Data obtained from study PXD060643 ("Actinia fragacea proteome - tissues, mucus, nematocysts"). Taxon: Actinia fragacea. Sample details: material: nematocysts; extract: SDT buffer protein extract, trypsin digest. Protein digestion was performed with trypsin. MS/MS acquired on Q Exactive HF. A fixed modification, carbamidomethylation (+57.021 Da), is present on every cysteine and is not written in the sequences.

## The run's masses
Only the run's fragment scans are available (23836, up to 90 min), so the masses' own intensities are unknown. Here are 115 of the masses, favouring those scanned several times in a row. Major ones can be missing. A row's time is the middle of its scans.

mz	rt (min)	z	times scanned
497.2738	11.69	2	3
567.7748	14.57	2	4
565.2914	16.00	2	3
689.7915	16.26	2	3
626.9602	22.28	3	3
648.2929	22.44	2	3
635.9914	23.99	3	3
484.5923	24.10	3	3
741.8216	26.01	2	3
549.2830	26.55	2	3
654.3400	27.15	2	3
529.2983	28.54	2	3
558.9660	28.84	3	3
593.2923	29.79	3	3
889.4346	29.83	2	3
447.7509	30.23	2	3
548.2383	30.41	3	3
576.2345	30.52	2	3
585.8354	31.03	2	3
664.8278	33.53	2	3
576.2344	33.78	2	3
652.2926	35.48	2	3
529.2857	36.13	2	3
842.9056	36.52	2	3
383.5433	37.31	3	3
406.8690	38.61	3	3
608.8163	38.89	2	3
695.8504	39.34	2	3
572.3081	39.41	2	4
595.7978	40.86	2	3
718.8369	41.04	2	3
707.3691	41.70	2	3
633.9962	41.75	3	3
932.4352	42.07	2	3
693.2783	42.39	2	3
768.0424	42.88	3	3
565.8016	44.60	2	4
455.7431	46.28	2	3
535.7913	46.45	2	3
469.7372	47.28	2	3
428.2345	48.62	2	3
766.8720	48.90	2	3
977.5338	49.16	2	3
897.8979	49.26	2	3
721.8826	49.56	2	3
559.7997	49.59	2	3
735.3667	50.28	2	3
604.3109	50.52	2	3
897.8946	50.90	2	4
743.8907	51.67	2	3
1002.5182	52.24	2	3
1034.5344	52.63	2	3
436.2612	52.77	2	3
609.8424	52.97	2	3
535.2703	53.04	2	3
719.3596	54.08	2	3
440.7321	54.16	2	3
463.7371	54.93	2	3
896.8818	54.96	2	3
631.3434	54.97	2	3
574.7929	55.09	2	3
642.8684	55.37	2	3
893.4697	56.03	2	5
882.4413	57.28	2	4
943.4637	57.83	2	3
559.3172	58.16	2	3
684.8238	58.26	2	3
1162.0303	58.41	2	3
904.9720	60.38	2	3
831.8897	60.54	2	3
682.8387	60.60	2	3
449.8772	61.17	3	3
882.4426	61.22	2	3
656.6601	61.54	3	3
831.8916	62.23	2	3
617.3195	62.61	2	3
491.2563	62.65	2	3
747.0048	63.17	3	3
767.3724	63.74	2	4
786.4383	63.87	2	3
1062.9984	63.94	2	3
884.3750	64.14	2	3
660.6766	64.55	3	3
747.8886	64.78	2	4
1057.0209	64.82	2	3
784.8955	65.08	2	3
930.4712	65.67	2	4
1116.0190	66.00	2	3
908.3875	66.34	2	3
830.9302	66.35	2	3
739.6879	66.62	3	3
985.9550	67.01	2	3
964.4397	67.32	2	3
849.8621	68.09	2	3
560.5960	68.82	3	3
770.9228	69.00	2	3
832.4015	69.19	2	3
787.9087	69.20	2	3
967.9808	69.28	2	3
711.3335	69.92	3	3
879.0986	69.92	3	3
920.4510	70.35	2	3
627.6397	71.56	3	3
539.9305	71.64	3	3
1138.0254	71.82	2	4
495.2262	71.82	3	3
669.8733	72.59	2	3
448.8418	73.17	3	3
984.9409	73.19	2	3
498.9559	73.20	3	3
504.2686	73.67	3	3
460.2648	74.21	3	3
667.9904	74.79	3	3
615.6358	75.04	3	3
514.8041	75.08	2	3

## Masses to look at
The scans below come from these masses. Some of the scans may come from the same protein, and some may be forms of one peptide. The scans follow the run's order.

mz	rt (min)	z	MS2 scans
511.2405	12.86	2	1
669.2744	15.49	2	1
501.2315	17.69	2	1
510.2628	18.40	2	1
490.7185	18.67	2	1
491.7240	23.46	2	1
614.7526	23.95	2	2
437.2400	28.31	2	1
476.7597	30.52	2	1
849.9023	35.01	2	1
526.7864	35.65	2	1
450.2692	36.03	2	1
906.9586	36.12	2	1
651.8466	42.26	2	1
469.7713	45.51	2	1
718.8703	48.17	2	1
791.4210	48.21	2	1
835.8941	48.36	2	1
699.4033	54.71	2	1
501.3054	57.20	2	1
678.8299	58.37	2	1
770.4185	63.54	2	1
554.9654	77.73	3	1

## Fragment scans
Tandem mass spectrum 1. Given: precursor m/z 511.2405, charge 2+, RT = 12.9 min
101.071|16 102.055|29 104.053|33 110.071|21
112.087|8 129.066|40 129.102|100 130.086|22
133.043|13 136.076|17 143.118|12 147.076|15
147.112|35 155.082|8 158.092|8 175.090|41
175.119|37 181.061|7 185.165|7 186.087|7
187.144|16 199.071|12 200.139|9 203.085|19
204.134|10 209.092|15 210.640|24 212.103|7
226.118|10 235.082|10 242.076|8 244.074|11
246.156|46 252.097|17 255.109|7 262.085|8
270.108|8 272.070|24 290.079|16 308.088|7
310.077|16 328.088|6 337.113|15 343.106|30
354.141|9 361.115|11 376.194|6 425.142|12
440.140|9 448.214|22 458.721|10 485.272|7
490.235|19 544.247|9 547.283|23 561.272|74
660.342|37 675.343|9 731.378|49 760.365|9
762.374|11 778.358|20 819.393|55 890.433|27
Best match: MAGSQVSDAR (very high, 99%)
Source protein: Protein LZIC-like (LOC116291430, A0A6P8HHN3, Actinia tenebrosa)
Fragment assignments:
imm Q 101.071
imm M 104.053
imm R-NH3 112.087
y1-NH3 158.092
a2 175.090
y1 175.119
b2 203.085
y2 246.156
y4 448.214
y5 547.283
y6 675.343
y7 762.374
y8 819.393
y9 890.433

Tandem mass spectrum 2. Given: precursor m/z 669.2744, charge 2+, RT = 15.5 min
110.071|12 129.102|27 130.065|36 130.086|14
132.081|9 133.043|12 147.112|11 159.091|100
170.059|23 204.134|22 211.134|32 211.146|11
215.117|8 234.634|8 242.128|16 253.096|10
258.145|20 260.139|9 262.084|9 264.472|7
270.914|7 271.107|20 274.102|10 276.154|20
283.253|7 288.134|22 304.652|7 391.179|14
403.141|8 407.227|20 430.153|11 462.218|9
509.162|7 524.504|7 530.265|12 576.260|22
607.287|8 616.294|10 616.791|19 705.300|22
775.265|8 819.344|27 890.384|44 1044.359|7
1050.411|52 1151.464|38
Best match: WTCANENADEK (very high, 99%)
Source protein: Cytoplasmic FMR1-interacting protein (LOC116287220, A0A6P8HAN4, Actinia tenebrosa)
Fragment assignments:
y1-H2O 129.102
y1-NH3 130.086
imm C(cam) 133.043
y1 147.112
imm W 159.091
y2-H2O 258.145
a2 260.139
internal-TC 262.084
y2 276.154
b2 288.134
y3 391.179
b3-H2O 430.153
y4 462.218
y5 576.260
y6 705.300
y7 819.344
y8 890.384
y9 1050.411
y10 1151.464

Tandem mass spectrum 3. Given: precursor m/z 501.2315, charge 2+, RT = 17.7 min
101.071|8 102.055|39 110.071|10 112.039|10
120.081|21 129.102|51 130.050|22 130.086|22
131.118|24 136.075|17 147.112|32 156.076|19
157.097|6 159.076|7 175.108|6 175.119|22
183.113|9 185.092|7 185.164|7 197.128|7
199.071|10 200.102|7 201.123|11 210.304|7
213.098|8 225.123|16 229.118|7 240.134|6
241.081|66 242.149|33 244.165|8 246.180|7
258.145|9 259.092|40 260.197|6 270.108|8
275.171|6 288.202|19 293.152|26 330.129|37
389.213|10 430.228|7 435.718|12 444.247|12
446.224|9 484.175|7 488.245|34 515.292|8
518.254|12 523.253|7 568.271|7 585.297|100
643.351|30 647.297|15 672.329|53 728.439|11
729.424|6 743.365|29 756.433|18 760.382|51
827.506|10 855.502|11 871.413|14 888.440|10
Best match: [Acetyl]-SEASPPSER (very high, 99%)
Source protein: Uncharacterized protein ZK1073.1-like (LOC116302426, A0A6P8IKT5, Actinia tenebrosa)
Fragment assignments:
a1 102.055
b1 130.050
internal-SP-CO 157.097
internal-AS 159.076
y1 175.119
internal-SP 185.092
b2-H2O 241.081
b2 259.092
y5^2 293.152
b3 330.129
y4 488.245
y5-NH3 568.271
y5 585.297
y6 672.329
y7 743.365

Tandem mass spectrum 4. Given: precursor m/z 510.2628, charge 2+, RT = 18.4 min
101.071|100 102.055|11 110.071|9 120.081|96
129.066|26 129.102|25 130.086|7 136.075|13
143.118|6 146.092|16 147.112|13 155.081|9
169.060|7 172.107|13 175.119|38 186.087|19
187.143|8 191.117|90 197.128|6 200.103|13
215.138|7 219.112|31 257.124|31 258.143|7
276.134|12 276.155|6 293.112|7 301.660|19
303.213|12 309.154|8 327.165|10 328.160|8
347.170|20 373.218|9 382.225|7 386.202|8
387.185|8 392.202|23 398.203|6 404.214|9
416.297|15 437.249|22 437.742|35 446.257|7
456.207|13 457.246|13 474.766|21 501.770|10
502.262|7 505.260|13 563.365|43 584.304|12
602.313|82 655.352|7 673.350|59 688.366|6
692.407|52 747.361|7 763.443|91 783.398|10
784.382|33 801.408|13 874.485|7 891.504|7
Best match: AFQAPTQEK (very high, 99%)
Source protein: Caldesmon-like isoform X1 (LOC116296751, A0A6P8I7L5, Actinia tenebrosa)
Fragment assignments:
imm Q 101.071
imm E 102.055
imm F 120.081
y1-H2O 129.102
y1-NH3 130.086
y1 147.112
internal-QA-CO 172.107
a2 191.117
internal-QA 200.103
b2 219.112
y2-H2O 258.143
internal-FQ 276.134
y2 276.155
y5^2 301.660
internal-PTQ-H2O 309.154
internal-PTQ 327.165
b3 347.170
y3-H2O 386.202
y3-NH3 387.185
y7-H2O^2 392.202
internal-QAPT 398.203
y3 404.214
internal-PTQE 456.207
y4 505.260
y5-H2O 584.304
y5 602.313
y6 673.350
y7-H2O 783.398
y7-NH3 784.382
y7 801.408

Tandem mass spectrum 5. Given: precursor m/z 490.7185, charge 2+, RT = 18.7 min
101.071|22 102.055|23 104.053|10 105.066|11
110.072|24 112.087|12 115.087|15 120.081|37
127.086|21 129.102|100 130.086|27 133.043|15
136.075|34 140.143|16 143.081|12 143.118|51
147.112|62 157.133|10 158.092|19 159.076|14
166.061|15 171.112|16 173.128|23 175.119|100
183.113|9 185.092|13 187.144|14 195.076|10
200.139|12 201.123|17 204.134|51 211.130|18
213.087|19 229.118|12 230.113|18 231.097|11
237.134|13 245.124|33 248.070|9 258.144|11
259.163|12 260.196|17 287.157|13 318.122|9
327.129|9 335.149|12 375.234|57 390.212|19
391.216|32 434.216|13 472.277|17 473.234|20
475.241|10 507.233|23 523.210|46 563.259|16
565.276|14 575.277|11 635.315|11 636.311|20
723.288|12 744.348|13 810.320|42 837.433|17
Best match: GLSCEVCR (very high, 99%)
Source protein: Diacylglycerol kinase (LOC116291646, A0A6P8HPX7, Actinia tenebrosa)
Fragment assignments:
imm E 102.055
imm R-NH3 112.087
imm C(cam) 133.043
a2 143.118
y1-NH3 158.092
b2 171.112
y1 175.119
b3 258.144
y2-NH3 318.122
y2 335.149
y3 434.216
y4 563.259
y5 723.288
y6 810.320

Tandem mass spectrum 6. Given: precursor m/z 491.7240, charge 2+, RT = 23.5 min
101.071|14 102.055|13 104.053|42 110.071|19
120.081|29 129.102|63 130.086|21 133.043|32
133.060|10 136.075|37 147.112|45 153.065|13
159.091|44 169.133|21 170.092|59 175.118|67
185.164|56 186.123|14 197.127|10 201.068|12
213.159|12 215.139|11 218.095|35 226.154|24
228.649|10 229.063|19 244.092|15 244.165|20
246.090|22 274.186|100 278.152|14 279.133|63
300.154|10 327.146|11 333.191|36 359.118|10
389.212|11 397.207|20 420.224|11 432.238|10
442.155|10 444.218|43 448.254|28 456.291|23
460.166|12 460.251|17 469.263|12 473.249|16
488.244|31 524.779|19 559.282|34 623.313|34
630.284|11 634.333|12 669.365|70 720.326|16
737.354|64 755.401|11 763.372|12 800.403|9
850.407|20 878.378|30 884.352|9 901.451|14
Best match: NMNYADVR (very high, 99%)
Source protein: alpha-L-fucosidase (LOC116289591, A0A6P8HA12, Actinia tenebrosa)
Fragment assignments:
imm M 104.053
imm Y 136.075
y1 175.118
a2 218.095
b2-NH3 229.063
b2 246.090
y2 274.186
y3 389.212
y4 460.251
y5 623.313
y6-NH3 720.326
y6 737.354

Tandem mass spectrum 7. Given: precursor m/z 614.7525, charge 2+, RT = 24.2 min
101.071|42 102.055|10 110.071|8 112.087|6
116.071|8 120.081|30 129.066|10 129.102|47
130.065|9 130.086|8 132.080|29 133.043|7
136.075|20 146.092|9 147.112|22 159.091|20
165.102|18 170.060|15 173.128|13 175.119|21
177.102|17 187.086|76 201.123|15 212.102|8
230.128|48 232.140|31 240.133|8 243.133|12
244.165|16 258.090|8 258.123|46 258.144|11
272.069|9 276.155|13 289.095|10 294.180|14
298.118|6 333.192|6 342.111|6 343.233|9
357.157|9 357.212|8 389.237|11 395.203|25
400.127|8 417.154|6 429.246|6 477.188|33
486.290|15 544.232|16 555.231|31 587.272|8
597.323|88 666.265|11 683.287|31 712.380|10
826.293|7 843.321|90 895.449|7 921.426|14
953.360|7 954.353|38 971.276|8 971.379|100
Best match: unassigned

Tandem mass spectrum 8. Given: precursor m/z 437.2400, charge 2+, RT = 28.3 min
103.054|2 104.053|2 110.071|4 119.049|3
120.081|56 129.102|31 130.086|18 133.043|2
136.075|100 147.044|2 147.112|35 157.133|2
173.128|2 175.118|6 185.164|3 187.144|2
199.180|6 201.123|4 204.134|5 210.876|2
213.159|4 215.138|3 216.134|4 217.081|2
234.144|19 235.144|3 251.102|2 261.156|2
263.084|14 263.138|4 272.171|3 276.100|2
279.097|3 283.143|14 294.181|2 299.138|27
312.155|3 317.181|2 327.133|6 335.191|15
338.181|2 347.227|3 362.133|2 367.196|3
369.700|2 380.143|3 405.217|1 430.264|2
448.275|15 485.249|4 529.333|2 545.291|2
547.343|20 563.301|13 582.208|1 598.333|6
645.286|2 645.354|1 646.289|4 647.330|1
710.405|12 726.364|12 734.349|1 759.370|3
Best match: YYVLTSK (very high, 99%)
Source protein: alpha-L-fucosidase (LOC116289591, A0A6P8HA12, Actinia tenebrosa)
Fragment assignments:
y1-H2O 129.102
y1-NH3 130.086
imm Y 136.075
y1 147.112
internal-VL-CO 185.164
internal-LT-CO 187.144
internal-VL 213.159
internal-LT 215.138
y2-H2O 216.134
y2 234.144
internal-YV-CO 235.144
internal-YV 263.138
a2 299.138
y3-H2O 317.181
b2 327.133
y3 335.191
y4-H2O 430.264
y4 448.275
y5-H2O 529.333
y5 547.343
y6 710.405

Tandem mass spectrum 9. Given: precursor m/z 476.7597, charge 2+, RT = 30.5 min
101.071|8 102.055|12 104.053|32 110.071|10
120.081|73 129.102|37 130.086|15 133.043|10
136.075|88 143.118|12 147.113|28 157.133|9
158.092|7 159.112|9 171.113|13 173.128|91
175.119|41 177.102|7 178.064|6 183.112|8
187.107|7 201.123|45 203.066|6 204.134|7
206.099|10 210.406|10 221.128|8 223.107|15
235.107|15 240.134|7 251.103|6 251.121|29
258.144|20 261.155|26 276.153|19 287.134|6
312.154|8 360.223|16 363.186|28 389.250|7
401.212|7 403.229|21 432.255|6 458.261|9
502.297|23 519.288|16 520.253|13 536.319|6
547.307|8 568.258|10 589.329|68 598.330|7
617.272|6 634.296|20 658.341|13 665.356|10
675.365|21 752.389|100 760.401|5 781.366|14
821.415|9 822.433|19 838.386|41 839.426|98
Best match: ISYSVVER (very high, 99%)
Source protein: Uncharacterized protein LOC116305325 (LOC116305325, A0A6P8IVQ3, Actinia tenebrosa)
Fragment assignments:
imm E 102.055
imm Y 136.075
y1-NH3 158.092
internal-SV-CO 159.112
a2 173.128
y1 175.119
b2-H2O 183.112
internal-SV 187.107
b2 201.123
internal-SY-CO 223.107
internal-SY 251.103
y2-NH3 287.134
y3 403.229
y4 502.297
y5 589.329
y6 752.389
y7-H2O 821.415
y7 839.426

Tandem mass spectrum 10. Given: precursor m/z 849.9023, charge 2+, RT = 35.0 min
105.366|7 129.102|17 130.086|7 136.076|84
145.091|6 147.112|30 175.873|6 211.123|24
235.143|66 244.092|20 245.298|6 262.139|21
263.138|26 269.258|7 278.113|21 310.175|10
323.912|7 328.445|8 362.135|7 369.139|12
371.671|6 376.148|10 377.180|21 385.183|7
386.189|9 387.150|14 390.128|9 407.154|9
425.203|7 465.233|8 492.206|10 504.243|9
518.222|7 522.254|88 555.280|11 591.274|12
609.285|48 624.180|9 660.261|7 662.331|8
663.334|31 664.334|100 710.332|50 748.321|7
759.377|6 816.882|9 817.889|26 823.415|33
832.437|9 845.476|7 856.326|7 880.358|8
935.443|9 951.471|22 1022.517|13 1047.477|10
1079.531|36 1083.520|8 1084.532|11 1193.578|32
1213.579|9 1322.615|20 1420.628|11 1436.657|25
Best match: VYNENGAQLTSPYDK (very high, 99%)
Source protein: Glucose 1,6-bisphosphate synthase-like (LOC116307410, A0A6P8J1Q0, Actinia tenebrosa)
Fragment assignments:
y1-H2O 129.102
y1-NH3 130.086
imm Y 136.076
y1 147.112
a2 235.143
internal-NE 244.092
y2 262.139
b2 263.138
internal-YN 278.113
internal-PYD 376.148
b3 377.180
internal-YNE 407.154
y3 425.203
y4-H2O 504.243
y4 522.254
y5-H2O 591.274
y5 609.285
b6-NH3 660.261
y6 710.332
b7 748.321
y7 823.415
y8 951.471
y9 1022.517
y10 1079.531
y11 1193.578
y12 1322.615
b13-NH3 1420.628
y13 1436.657

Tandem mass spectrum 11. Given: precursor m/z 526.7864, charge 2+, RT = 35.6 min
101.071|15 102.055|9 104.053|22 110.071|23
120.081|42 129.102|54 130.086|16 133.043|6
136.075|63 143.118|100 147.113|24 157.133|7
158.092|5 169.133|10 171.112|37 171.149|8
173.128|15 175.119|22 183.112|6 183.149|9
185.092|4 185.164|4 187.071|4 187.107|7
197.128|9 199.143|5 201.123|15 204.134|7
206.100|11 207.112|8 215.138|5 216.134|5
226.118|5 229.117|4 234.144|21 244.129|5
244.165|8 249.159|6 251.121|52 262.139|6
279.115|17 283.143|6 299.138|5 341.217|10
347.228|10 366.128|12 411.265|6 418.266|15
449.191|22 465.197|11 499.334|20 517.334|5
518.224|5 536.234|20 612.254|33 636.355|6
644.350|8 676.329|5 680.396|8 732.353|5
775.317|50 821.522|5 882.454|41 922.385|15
Best match: AVSDYVAISK (very high, 99%)
Source protein: Uncharacterized protein LOC116303960 (LOC116303960, A0A6P8IT64, Actinia tenebrosa)
Fragment assignments:
y1-H2O 129.102
y1-NH3 130.086
imm Y 136.075
a2 143.118
y1 147.113
b2 171.112
y2-H2O 216.134
y2 234.144
y3 347.228
internal-SDY 366.128
y4 418.266
internal-VSDY 465.197
y5 517.334
b5-H2O 518.224
b5 536.234
y6 680.396
y8 882.454

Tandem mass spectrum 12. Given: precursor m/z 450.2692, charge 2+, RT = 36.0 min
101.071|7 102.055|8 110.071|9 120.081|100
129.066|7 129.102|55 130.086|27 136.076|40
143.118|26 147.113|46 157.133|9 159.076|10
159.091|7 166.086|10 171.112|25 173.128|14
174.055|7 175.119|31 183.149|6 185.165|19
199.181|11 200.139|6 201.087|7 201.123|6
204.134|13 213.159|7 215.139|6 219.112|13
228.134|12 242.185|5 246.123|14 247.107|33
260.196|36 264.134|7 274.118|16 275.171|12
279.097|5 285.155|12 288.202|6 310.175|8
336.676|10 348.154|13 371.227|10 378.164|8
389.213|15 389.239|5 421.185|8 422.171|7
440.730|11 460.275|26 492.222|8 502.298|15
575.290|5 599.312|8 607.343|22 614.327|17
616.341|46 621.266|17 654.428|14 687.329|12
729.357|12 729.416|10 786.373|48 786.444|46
Best match: LGINLNAGK (very high, 99%)
Source protein: Cytoplasmic FMR1-interacting protein (LOC116287220, A0A6P8HAN4, Actinia tenebrosa)
Fragment assignments:
y1-H2O 129.102
y1-NH3 130.086
a2 143.118
y1 147.113
b2 171.112
y2 204.134
y3 275.171
internal-GIN 285.155
y4 389.213
y5 502.298
y6-NH3 599.312
y6 616.341
y7 729.416
y8 786.444

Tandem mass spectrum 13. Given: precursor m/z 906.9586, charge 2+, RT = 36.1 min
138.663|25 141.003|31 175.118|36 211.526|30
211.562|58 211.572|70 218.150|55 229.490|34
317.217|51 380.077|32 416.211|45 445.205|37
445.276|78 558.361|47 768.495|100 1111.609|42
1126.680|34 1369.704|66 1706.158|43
Best match: AGSTQQENNDPIIQVAK (high, 90%)
Source protein: Nuclear pore glycoprotein p62-like isoform X1 (LOC116294809, A0A6P8I079, Actinia tenebrosa)
Fragment assignments:
y2 218.150
y3 317.217
b5 445.205
y4 445.276
y5 558.361
y7 768.495
y10 1111.609

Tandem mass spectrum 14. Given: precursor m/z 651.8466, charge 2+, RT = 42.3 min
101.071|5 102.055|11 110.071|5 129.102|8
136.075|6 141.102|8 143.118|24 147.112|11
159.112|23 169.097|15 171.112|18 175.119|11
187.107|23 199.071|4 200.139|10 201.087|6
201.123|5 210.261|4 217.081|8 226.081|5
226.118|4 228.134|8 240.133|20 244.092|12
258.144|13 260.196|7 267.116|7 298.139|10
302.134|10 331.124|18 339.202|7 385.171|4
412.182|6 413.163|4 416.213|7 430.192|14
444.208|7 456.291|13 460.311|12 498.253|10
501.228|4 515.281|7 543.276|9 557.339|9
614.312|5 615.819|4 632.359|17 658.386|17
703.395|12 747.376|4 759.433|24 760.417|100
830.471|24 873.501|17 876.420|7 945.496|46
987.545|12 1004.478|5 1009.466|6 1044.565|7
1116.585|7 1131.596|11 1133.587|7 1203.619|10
Best match: VSENIGAGDSLLK (very high, 99%)
Source protein: Protein LZIC-like (LOC116291430, A0A6P8HHN3, Actinia tenebrosa)
Fragment assignments:
imm E 102.055
y1-H2O 129.102
internal-IG-CO 143.118
y1 147.112
a2 159.112
b2-H2O 169.097
internal-IG 171.112
b2 187.107
internal-SE-H2O 199.071
internal-NI-CO 200.139
internal-SL 201.123
internal-SE 217.081
internal-EN-H2O 226.081
internal-NI 228.134
internal-EN 244.092
y2 260.196
b3-H2O 298.139
internal-SEN 331.124
b4-H2O 412.182
b4-NH3 413.163
b4 430.192
internal-SENI 444.208
y4 460.311
a5 515.281
b5 543.276
y6 632.359
y7 703.395
y8 760.417
y9 873.501
y10 987.545
y11 1116.585
y12 1203.619

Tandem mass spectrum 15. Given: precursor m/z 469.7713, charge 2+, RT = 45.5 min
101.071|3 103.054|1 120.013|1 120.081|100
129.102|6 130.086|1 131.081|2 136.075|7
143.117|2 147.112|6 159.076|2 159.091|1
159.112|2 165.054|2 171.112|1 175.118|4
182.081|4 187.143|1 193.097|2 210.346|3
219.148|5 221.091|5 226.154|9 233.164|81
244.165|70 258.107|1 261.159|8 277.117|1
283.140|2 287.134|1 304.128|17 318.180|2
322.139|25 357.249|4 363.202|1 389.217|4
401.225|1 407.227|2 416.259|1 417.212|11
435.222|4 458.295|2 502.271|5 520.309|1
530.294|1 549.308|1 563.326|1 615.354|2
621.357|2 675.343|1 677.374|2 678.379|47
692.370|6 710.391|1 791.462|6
Best match: FIGYTIPK (very high, 99%)
Source protein: Deoxynucleoside triphosphate triphosphohydrolase SAMHD1-like (LOC116299487, A0A6P8I7M4, Actinia tenebrosa)
Fragment assignments:
imm F 120.081
y1-H2O 129.102
y1-NH3 130.086
imm Y 136.075
internal-IG-CO 143.117
y1 147.112
internal-IG 171.112
internal-GY-CO 193.097
internal-GY 221.091
y2-H2O 226.154
a2 233.164
y2 244.165
b2 261.159
internal-GYT-H2O 304.128
b3 318.180
internal-GYT 322.139
y3 357.249
internal-IGYT 435.222
y4 458.295
y5 621.357
y6 678.379
y7 791.462

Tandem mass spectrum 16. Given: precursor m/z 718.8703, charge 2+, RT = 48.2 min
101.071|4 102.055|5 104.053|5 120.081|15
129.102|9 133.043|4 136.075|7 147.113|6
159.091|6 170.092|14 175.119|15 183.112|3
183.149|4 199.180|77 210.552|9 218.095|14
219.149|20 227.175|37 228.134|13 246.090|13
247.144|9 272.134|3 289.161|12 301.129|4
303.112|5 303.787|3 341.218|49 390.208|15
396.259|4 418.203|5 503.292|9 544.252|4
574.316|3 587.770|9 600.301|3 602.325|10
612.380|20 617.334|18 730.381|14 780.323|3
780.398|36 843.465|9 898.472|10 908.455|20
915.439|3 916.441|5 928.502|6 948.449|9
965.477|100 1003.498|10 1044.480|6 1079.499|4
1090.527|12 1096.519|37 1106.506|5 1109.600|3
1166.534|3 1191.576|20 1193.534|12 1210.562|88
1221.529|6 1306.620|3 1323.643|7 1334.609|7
Best match: IINMGQYNLTNR (very high, 99%)
Source protein: Cytoplasmic FMR1-interacting protein (LOC116287220, A0A6P8HAN4, Actinia tenebrosa)
Fragment assignments:
imm Q 101.071
imm M 104.053
imm Y 136.075
y1 175.119
a2 199.180
internal-NM-CO 218.095
b2 227.175
internal-IN 228.134
internal-NM 246.090
y2-NH3 272.134
y2 289.161
internal-NMG 303.112
b3 341.218
y3 390.208
y4 503.292
y5 617.334
y6 780.398
y7 908.455
b8-H2O 916.441
y8-NH3 948.449
y8 965.477
y9-NH3 1079.499
y9 1096.519
y10-NH3 1193.534
y10 1210.562
y11-NH3 1306.620
y11 1323.643

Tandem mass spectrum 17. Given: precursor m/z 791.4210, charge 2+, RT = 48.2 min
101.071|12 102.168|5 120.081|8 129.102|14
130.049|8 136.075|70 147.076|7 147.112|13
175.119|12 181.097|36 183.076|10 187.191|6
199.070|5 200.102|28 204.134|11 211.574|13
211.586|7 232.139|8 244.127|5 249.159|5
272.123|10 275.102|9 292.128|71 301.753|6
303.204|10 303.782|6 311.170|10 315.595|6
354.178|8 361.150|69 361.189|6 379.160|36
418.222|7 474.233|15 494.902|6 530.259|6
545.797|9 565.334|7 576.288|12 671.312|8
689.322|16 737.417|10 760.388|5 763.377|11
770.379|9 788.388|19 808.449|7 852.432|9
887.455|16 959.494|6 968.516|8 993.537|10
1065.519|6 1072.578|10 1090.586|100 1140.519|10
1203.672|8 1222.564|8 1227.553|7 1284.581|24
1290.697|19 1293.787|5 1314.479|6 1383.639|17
Best match: YQSLPGQATAYVVGK (very high, 99%)
Source protein: Uncharacterized protein LOC116297157 (LOC116297157, A0A6P8HXU3, Actinia tenebrosa)
Fragment assignments:
imm Q 101.071
y1-H2O 129.102
imm Y 136.075
y1 147.112
internal-QA 200.102
y2 204.134
internal-ATA 244.127
b2-NH3 275.102
b2 292.128
y3 303.204
internal-PGQA 354.178
b3-H2O 361.150
b3 379.160
b4-H2O 474.233
y11^2 545.797
y5 565.334
y7 737.417
y8 808.449
y10 993.537
y11-H2O 1072.578
y11 1090.586
y12 1203.672
y13 1290.697

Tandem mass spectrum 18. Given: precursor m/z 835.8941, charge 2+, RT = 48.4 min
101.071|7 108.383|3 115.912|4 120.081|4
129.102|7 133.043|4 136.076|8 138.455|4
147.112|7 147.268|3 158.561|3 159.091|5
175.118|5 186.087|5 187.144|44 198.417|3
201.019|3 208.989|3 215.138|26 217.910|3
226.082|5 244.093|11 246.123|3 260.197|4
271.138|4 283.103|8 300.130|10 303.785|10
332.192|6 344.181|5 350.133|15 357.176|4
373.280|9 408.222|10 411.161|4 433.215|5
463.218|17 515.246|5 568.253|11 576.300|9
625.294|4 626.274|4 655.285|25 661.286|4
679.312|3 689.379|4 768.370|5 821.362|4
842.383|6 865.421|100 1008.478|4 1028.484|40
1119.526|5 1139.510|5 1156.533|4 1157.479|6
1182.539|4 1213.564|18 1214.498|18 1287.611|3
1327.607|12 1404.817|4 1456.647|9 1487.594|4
Best match: TLENGQYPLSCGGFK (very high, 99%)
Source protein: Glucose 1,6-bisphosphate synthase-like (LOC116307410, A0A6P8J1Q0, Actinia tenebrosa)
Fragment assignments:
imm Q 101.071
imm F 120.081
y1-H2O 129.102
imm C(cam) 133.043
imm Y 136.076
y1 147.112
internal-GQ 186.087
a2 187.144
b2 215.138
internal-EN-H2O 226.082
internal-EN 244.093
internal-NGQ 300.130
b3 344.181
internal-LEN 357.176
y4 408.222
y8^2 433.215
b5 515.246
y5 568.253
b6-H2O 625.294
b6-NH3 626.274
y6 655.285
y7 768.370
y8 865.421
y9 1028.484
y10-NH3 1139.510
y10 1156.533
y11 1213.564
y12 1327.607
y13 1456.647

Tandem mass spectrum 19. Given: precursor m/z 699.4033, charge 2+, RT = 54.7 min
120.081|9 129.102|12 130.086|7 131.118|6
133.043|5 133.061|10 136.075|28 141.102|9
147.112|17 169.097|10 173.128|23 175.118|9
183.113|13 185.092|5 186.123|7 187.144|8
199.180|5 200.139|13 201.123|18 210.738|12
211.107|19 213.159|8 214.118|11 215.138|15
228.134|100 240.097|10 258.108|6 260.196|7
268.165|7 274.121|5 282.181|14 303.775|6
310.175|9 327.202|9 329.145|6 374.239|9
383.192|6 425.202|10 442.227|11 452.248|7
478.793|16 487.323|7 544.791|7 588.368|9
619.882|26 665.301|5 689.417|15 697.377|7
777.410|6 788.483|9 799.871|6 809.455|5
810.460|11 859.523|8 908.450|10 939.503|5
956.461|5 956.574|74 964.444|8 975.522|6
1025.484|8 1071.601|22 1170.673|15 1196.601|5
Best match: LNVDPAVTTINIK (very high, 99%)
Source protein: Uncharacterized protein LOC116303960 (LOC116303960, A0A6P8IT64, Actinia tenebrosa)
Fragment assignments:
y1-H2O 129.102
y1-NH3 130.086
internal-PA-CO 141.102
y1 147.112
internal-PA 169.097
internal-VT-CO 173.128
internal-VT-H2O 183.113
internal-NV-CO 186.123
internal-TI-CO 187.144
a2 200.139
internal-VT 201.123
b2-NH3 211.107
internal-NV 214.118
internal-TI 215.138
b2 228.134
y2 260.196
internal-PAV 268.165
b3-NH3 310.175
b3 327.202
internal-NVD 329.145
y3 374.239
internal-VDPA 383.192
b4-NH3 425.202
b4 442.227
y9^2 478.793
y4 487.323
y5 588.368
y6 689.417
y7 788.483
y8 859.523
y9 956.574
y10 1071.601
y11 1170.673

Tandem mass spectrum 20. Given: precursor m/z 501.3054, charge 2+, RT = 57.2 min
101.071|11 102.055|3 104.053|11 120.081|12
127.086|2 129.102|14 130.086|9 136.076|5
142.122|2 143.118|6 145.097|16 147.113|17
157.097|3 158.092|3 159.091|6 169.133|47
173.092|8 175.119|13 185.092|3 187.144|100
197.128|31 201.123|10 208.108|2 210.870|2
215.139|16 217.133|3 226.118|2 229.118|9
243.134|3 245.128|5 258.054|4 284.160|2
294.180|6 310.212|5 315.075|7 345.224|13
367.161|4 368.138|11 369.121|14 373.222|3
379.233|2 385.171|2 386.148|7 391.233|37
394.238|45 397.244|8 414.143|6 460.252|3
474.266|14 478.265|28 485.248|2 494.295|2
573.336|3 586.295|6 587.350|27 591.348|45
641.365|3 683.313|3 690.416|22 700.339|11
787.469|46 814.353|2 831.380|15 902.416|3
Best match: TLPVISPFK (very high, 99%)
Source protein: Uncharacterized protein LOC116305325 (LOC116305325, A0A6P8IVQ3, Actinia tenebrosa)
Fragment assignments:
imm F 120.081
y1-H2O 129.102
y1-NH3 130.086
y1 147.113
internal-SP-CO 157.097
internal-SP 185.092
a2 187.144
b2-H2O 197.128
internal-IS 201.123
b2 215.139
internal-PF-CO 217.133
internal-PF 245.128
y2 294.180
internal-LPV 310.212
y3-H2O 373.222
y3 391.233
y7^2 394.238
internal-PVIS 397.244
y4-H2O 460.252
y4 478.265
internal-PVISP 494.295
y5-H2O 573.336
y5 591.348
internal-PVISPF 641.365
y6 690.416
y7 787.469

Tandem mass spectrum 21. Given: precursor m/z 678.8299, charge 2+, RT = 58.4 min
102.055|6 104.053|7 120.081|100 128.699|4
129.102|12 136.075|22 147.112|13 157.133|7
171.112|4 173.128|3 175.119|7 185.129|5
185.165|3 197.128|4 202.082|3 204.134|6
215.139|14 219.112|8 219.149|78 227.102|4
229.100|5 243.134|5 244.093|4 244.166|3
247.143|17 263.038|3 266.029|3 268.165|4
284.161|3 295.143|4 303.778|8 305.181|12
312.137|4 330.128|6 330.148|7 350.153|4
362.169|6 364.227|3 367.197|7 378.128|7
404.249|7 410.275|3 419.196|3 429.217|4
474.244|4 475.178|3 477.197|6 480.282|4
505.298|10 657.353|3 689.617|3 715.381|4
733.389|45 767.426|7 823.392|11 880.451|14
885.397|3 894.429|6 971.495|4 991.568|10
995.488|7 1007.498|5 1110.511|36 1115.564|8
Best match: FVDDFPMTVTGK (very high, 99%)
Source protein: Medium-chain acyl-CoA ligase ACSF2, mitochondrial (LOC116301250, A0A6P8IHJ8, Actinia tenebrosa)
Fragment assignments:
imm M 104.053
imm F 120.081
y1-H2O 129.102
y1 147.112
y2 204.134
a2 219.149
internal-PM 229.100
b2 247.143
y3 305.181
internal-PMT-H2O 312.137
internal-VDD 330.128
internal-PMT 330.148
b3 362.169
y7^2 367.197
internal-DDF 378.128
y4 404.249
internal-PMTV 429.217
internal-DDFP 475.178
b4 477.197
y5 505.298
y7-H2O 715.381
y7 733.389
y8 880.451
y9 995.488
y10 1110.511

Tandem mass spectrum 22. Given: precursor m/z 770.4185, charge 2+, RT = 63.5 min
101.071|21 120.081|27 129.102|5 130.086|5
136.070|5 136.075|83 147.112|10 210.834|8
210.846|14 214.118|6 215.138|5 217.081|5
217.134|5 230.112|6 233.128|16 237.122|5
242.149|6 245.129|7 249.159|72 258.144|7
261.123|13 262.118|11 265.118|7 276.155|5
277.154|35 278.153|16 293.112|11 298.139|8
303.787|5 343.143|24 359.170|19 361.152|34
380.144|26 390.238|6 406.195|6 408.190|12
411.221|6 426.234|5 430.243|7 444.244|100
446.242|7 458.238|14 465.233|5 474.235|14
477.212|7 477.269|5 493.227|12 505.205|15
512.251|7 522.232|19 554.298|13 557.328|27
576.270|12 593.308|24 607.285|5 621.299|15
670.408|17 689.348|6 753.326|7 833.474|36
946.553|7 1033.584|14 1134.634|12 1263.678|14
Best match: LYETSLYILPAEK (very high, 99%)
Source protein: Cytoplasmic FMR1-interacting protein (LOC116287220, A0A6P8HAN4, Actinia tenebrosa)
Fragment assignments:
y1-H2O 129.102
y1-NH3 130.086
imm Y 136.075
y1 147.112
a2 249.159
y2-H2O 258.144
internal-YE-CO 265.118
y2 276.155
b2 277.154
internal-YE 293.112
internal-PAE 298.139
internal-LYI 390.238
b3 406.195
internal-LPAE 411.221
y4-H2O 426.234
y4 444.244
internal-TSLY 465.233
internal-SLYI 477.269
y5 557.328
b5-H2O 576.270
y6 670.408
b6-H2O 689.348
y7 833.474
y8 946.553
y9 1033.584
y10 1134.634
y11 1263.678

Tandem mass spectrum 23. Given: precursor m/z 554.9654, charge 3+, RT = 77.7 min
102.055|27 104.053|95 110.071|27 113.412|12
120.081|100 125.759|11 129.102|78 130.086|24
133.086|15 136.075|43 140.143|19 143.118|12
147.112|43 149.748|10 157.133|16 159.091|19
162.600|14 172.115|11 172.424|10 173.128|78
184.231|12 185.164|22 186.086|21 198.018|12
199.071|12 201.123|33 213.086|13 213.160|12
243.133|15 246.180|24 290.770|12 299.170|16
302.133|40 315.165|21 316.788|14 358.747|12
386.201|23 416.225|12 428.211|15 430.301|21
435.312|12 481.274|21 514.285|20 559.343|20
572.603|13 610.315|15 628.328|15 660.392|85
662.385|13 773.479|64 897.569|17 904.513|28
Best match: TVNAIEMMITEALVK (very high, 99%)
Source protein: Deoxynucleoside triphosphate triphosphohydrolase SAMHD1-like (LOC116299487, A0A6P8I7M4, Actinia tenebrosa)
Fragment assignments:
imm E 102.055
imm M 104.053
y1-H2O 129.102
y1-NH3 130.086
y1 147.112
a2 173.128
internal-LV-CO 185.164
internal-NA 186.086
b2 201.123
internal-LV 213.160
internal-IE 243.133
y2 246.180
internal-NAI 299.170
internal-TEA 302.133
b3 315.165
b4 386.201
internal-NAIE 428.211
y4 430.301
b5-H2O 481.274
y5 559.343
b6-H2O 610.315
b6 628.328
y6 660.392
y7 773.479
y8 904.513

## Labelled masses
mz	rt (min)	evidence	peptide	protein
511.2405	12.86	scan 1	MAGSQVSDAR	Protein LZIC-like (A0A6P8HHN3)
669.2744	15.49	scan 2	WTCANENADEK	Cytoplasmic FMR1-interacting protein (A0A6P8HAN4)
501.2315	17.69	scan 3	[Acetyl]-SEASPPSER	Uncharacterized protein ZK1073.1-like (A0A6P8IKT5)
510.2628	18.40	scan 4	AFQAPTQEK	Caldesmon-like isoform X1 (A0A6P8I7L5)
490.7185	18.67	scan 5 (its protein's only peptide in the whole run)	GLSCEVCR	Diacylglycerol kinase (A0A6P8HPX7) (rests on one peptide)
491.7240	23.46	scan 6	NMNYADVR	alpha-L-fucosidase (A0A6P8HA12)
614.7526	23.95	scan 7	unassigned	-
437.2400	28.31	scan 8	YYVLTSK	alpha-L-fucosidase (A0A6P8HA12)
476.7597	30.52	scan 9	ISYSVVER	Uncharacterized protein LOC116305325 (A0A6P8IVQ3)
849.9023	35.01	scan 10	VYNENGAQLTSPYDK	Glucose 1,6-bisphosphate synthase-like (A0A6P8J1Q0)
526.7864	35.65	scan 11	AVSDYVAISK	Uncharacterized protein LOC116303960 (A0A6P8IT64)
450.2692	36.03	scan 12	LGINLNAGK	Cytoplasmic FMR1-interacting protein (A0A6P8HAN4)
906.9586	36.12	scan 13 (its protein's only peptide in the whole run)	AGSTQQENNDPIIQVAK	Nuclear pore glycoprotein p62-like isoform X1 (A0A6P8I079) (rests on one peptide)
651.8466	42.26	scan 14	VSENIGAGDSLLK	Protein LZIC-like (A0A6P8HHN3)
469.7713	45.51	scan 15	FIGYTIPK	Deoxynucleoside triphosphate triphosphohydrolase SAMHD1-like (A0A6P8I7M4)
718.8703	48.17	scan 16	IINMGQYNLTNR	Cytoplasmic FMR1-interacting protein (A0A6P8HAN4)
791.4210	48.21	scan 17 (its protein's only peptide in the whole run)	YQSLPGQATAYVVGK	Uncharacterized protein LOC116297157 (A0A6P8HXU3) (rests on one peptide)
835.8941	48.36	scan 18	TLENGQYPLSCGGFK	Glucose 1,6-bisphosphate synthase-like (A0A6P8J1Q0)
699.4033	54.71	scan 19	LNVDPAVTTINIK	Uncharacterized protein LOC116303960 (A0A6P8IT64)
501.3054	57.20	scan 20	TLPVISPFK	Uncharacterized protein LOC116305325 (A0A6P8IVQ3)
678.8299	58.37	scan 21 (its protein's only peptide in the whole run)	FVDDFPMTVTGK	Medium-chain acyl-CoA ligase ACSF2, mitochondrial (A0A6P8IHJ8) (rests on one peptide)
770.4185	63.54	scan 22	LYETSLYILPAEK	Cytoplasmic FMR1-interacting protein (A0A6P8HAN4)
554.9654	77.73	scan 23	TVNAIEMMITEALVK	Deoxynucleoside triphosphate triphosphohydrolase SAMHD1-like (A0A6P8I7M4)

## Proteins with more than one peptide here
- Scans 1 and 14: 2 peptides of Protein LZIC-like (LOC116291430, A0A6P8HHN3, Actinia tenebrosa). These scans cover residues 167-189 of its 190 residues.
- Scans 2, 12, 16 and 22: 4 peptides of Cytoplasmic FMR1-interacting protein (LOC116287220, A0A6P8HAN4, Actinia tenebrosa). These scans cover residues 246-258, 330-352 and 733-741 of its 1253 residues.
- Scans 6 and 8: 2 peptides of alpha-L-fucosidase (LOC116289591, A0A6P8HA12, Actinia tenebrosa). These scans cover residues 125-131 and 304-311 of its 462 residues.
- Scans 9 and 20: 2 peptides of Uncharacterized protein LOC116305325 (LOC116305325, A0A6P8IVQ3, Actinia tenebrosa). These scans cover residues 204-212 and 322-329 of its 487 residues.
- Scans 10 and 18: 2 peptides of Glucose 1,6-bisphosphate synthase-like (LOC116307410, A0A6P8J1Q0, Actinia tenebrosa). These scans cover residues 171-185 and 494-508 of its 607 residues.
- Scans 11 and 19: 2 peptides of Uncharacterized protein LOC116303960 (LOC116303960, A0A6P8IT64, Actinia tenebrosa). These scans cover residues 271-283 and 332-341 of its 1577 residues.
- Scans 15 and 23: 2 peptides of Deoxynucleoside triphosphate triphosphohydrolase SAMHD1-like (LOC116299487, A0A6P8I7M4, Actinia tenebrosa). These scans cover residues 49-63 and 129-136 of its 260 residues.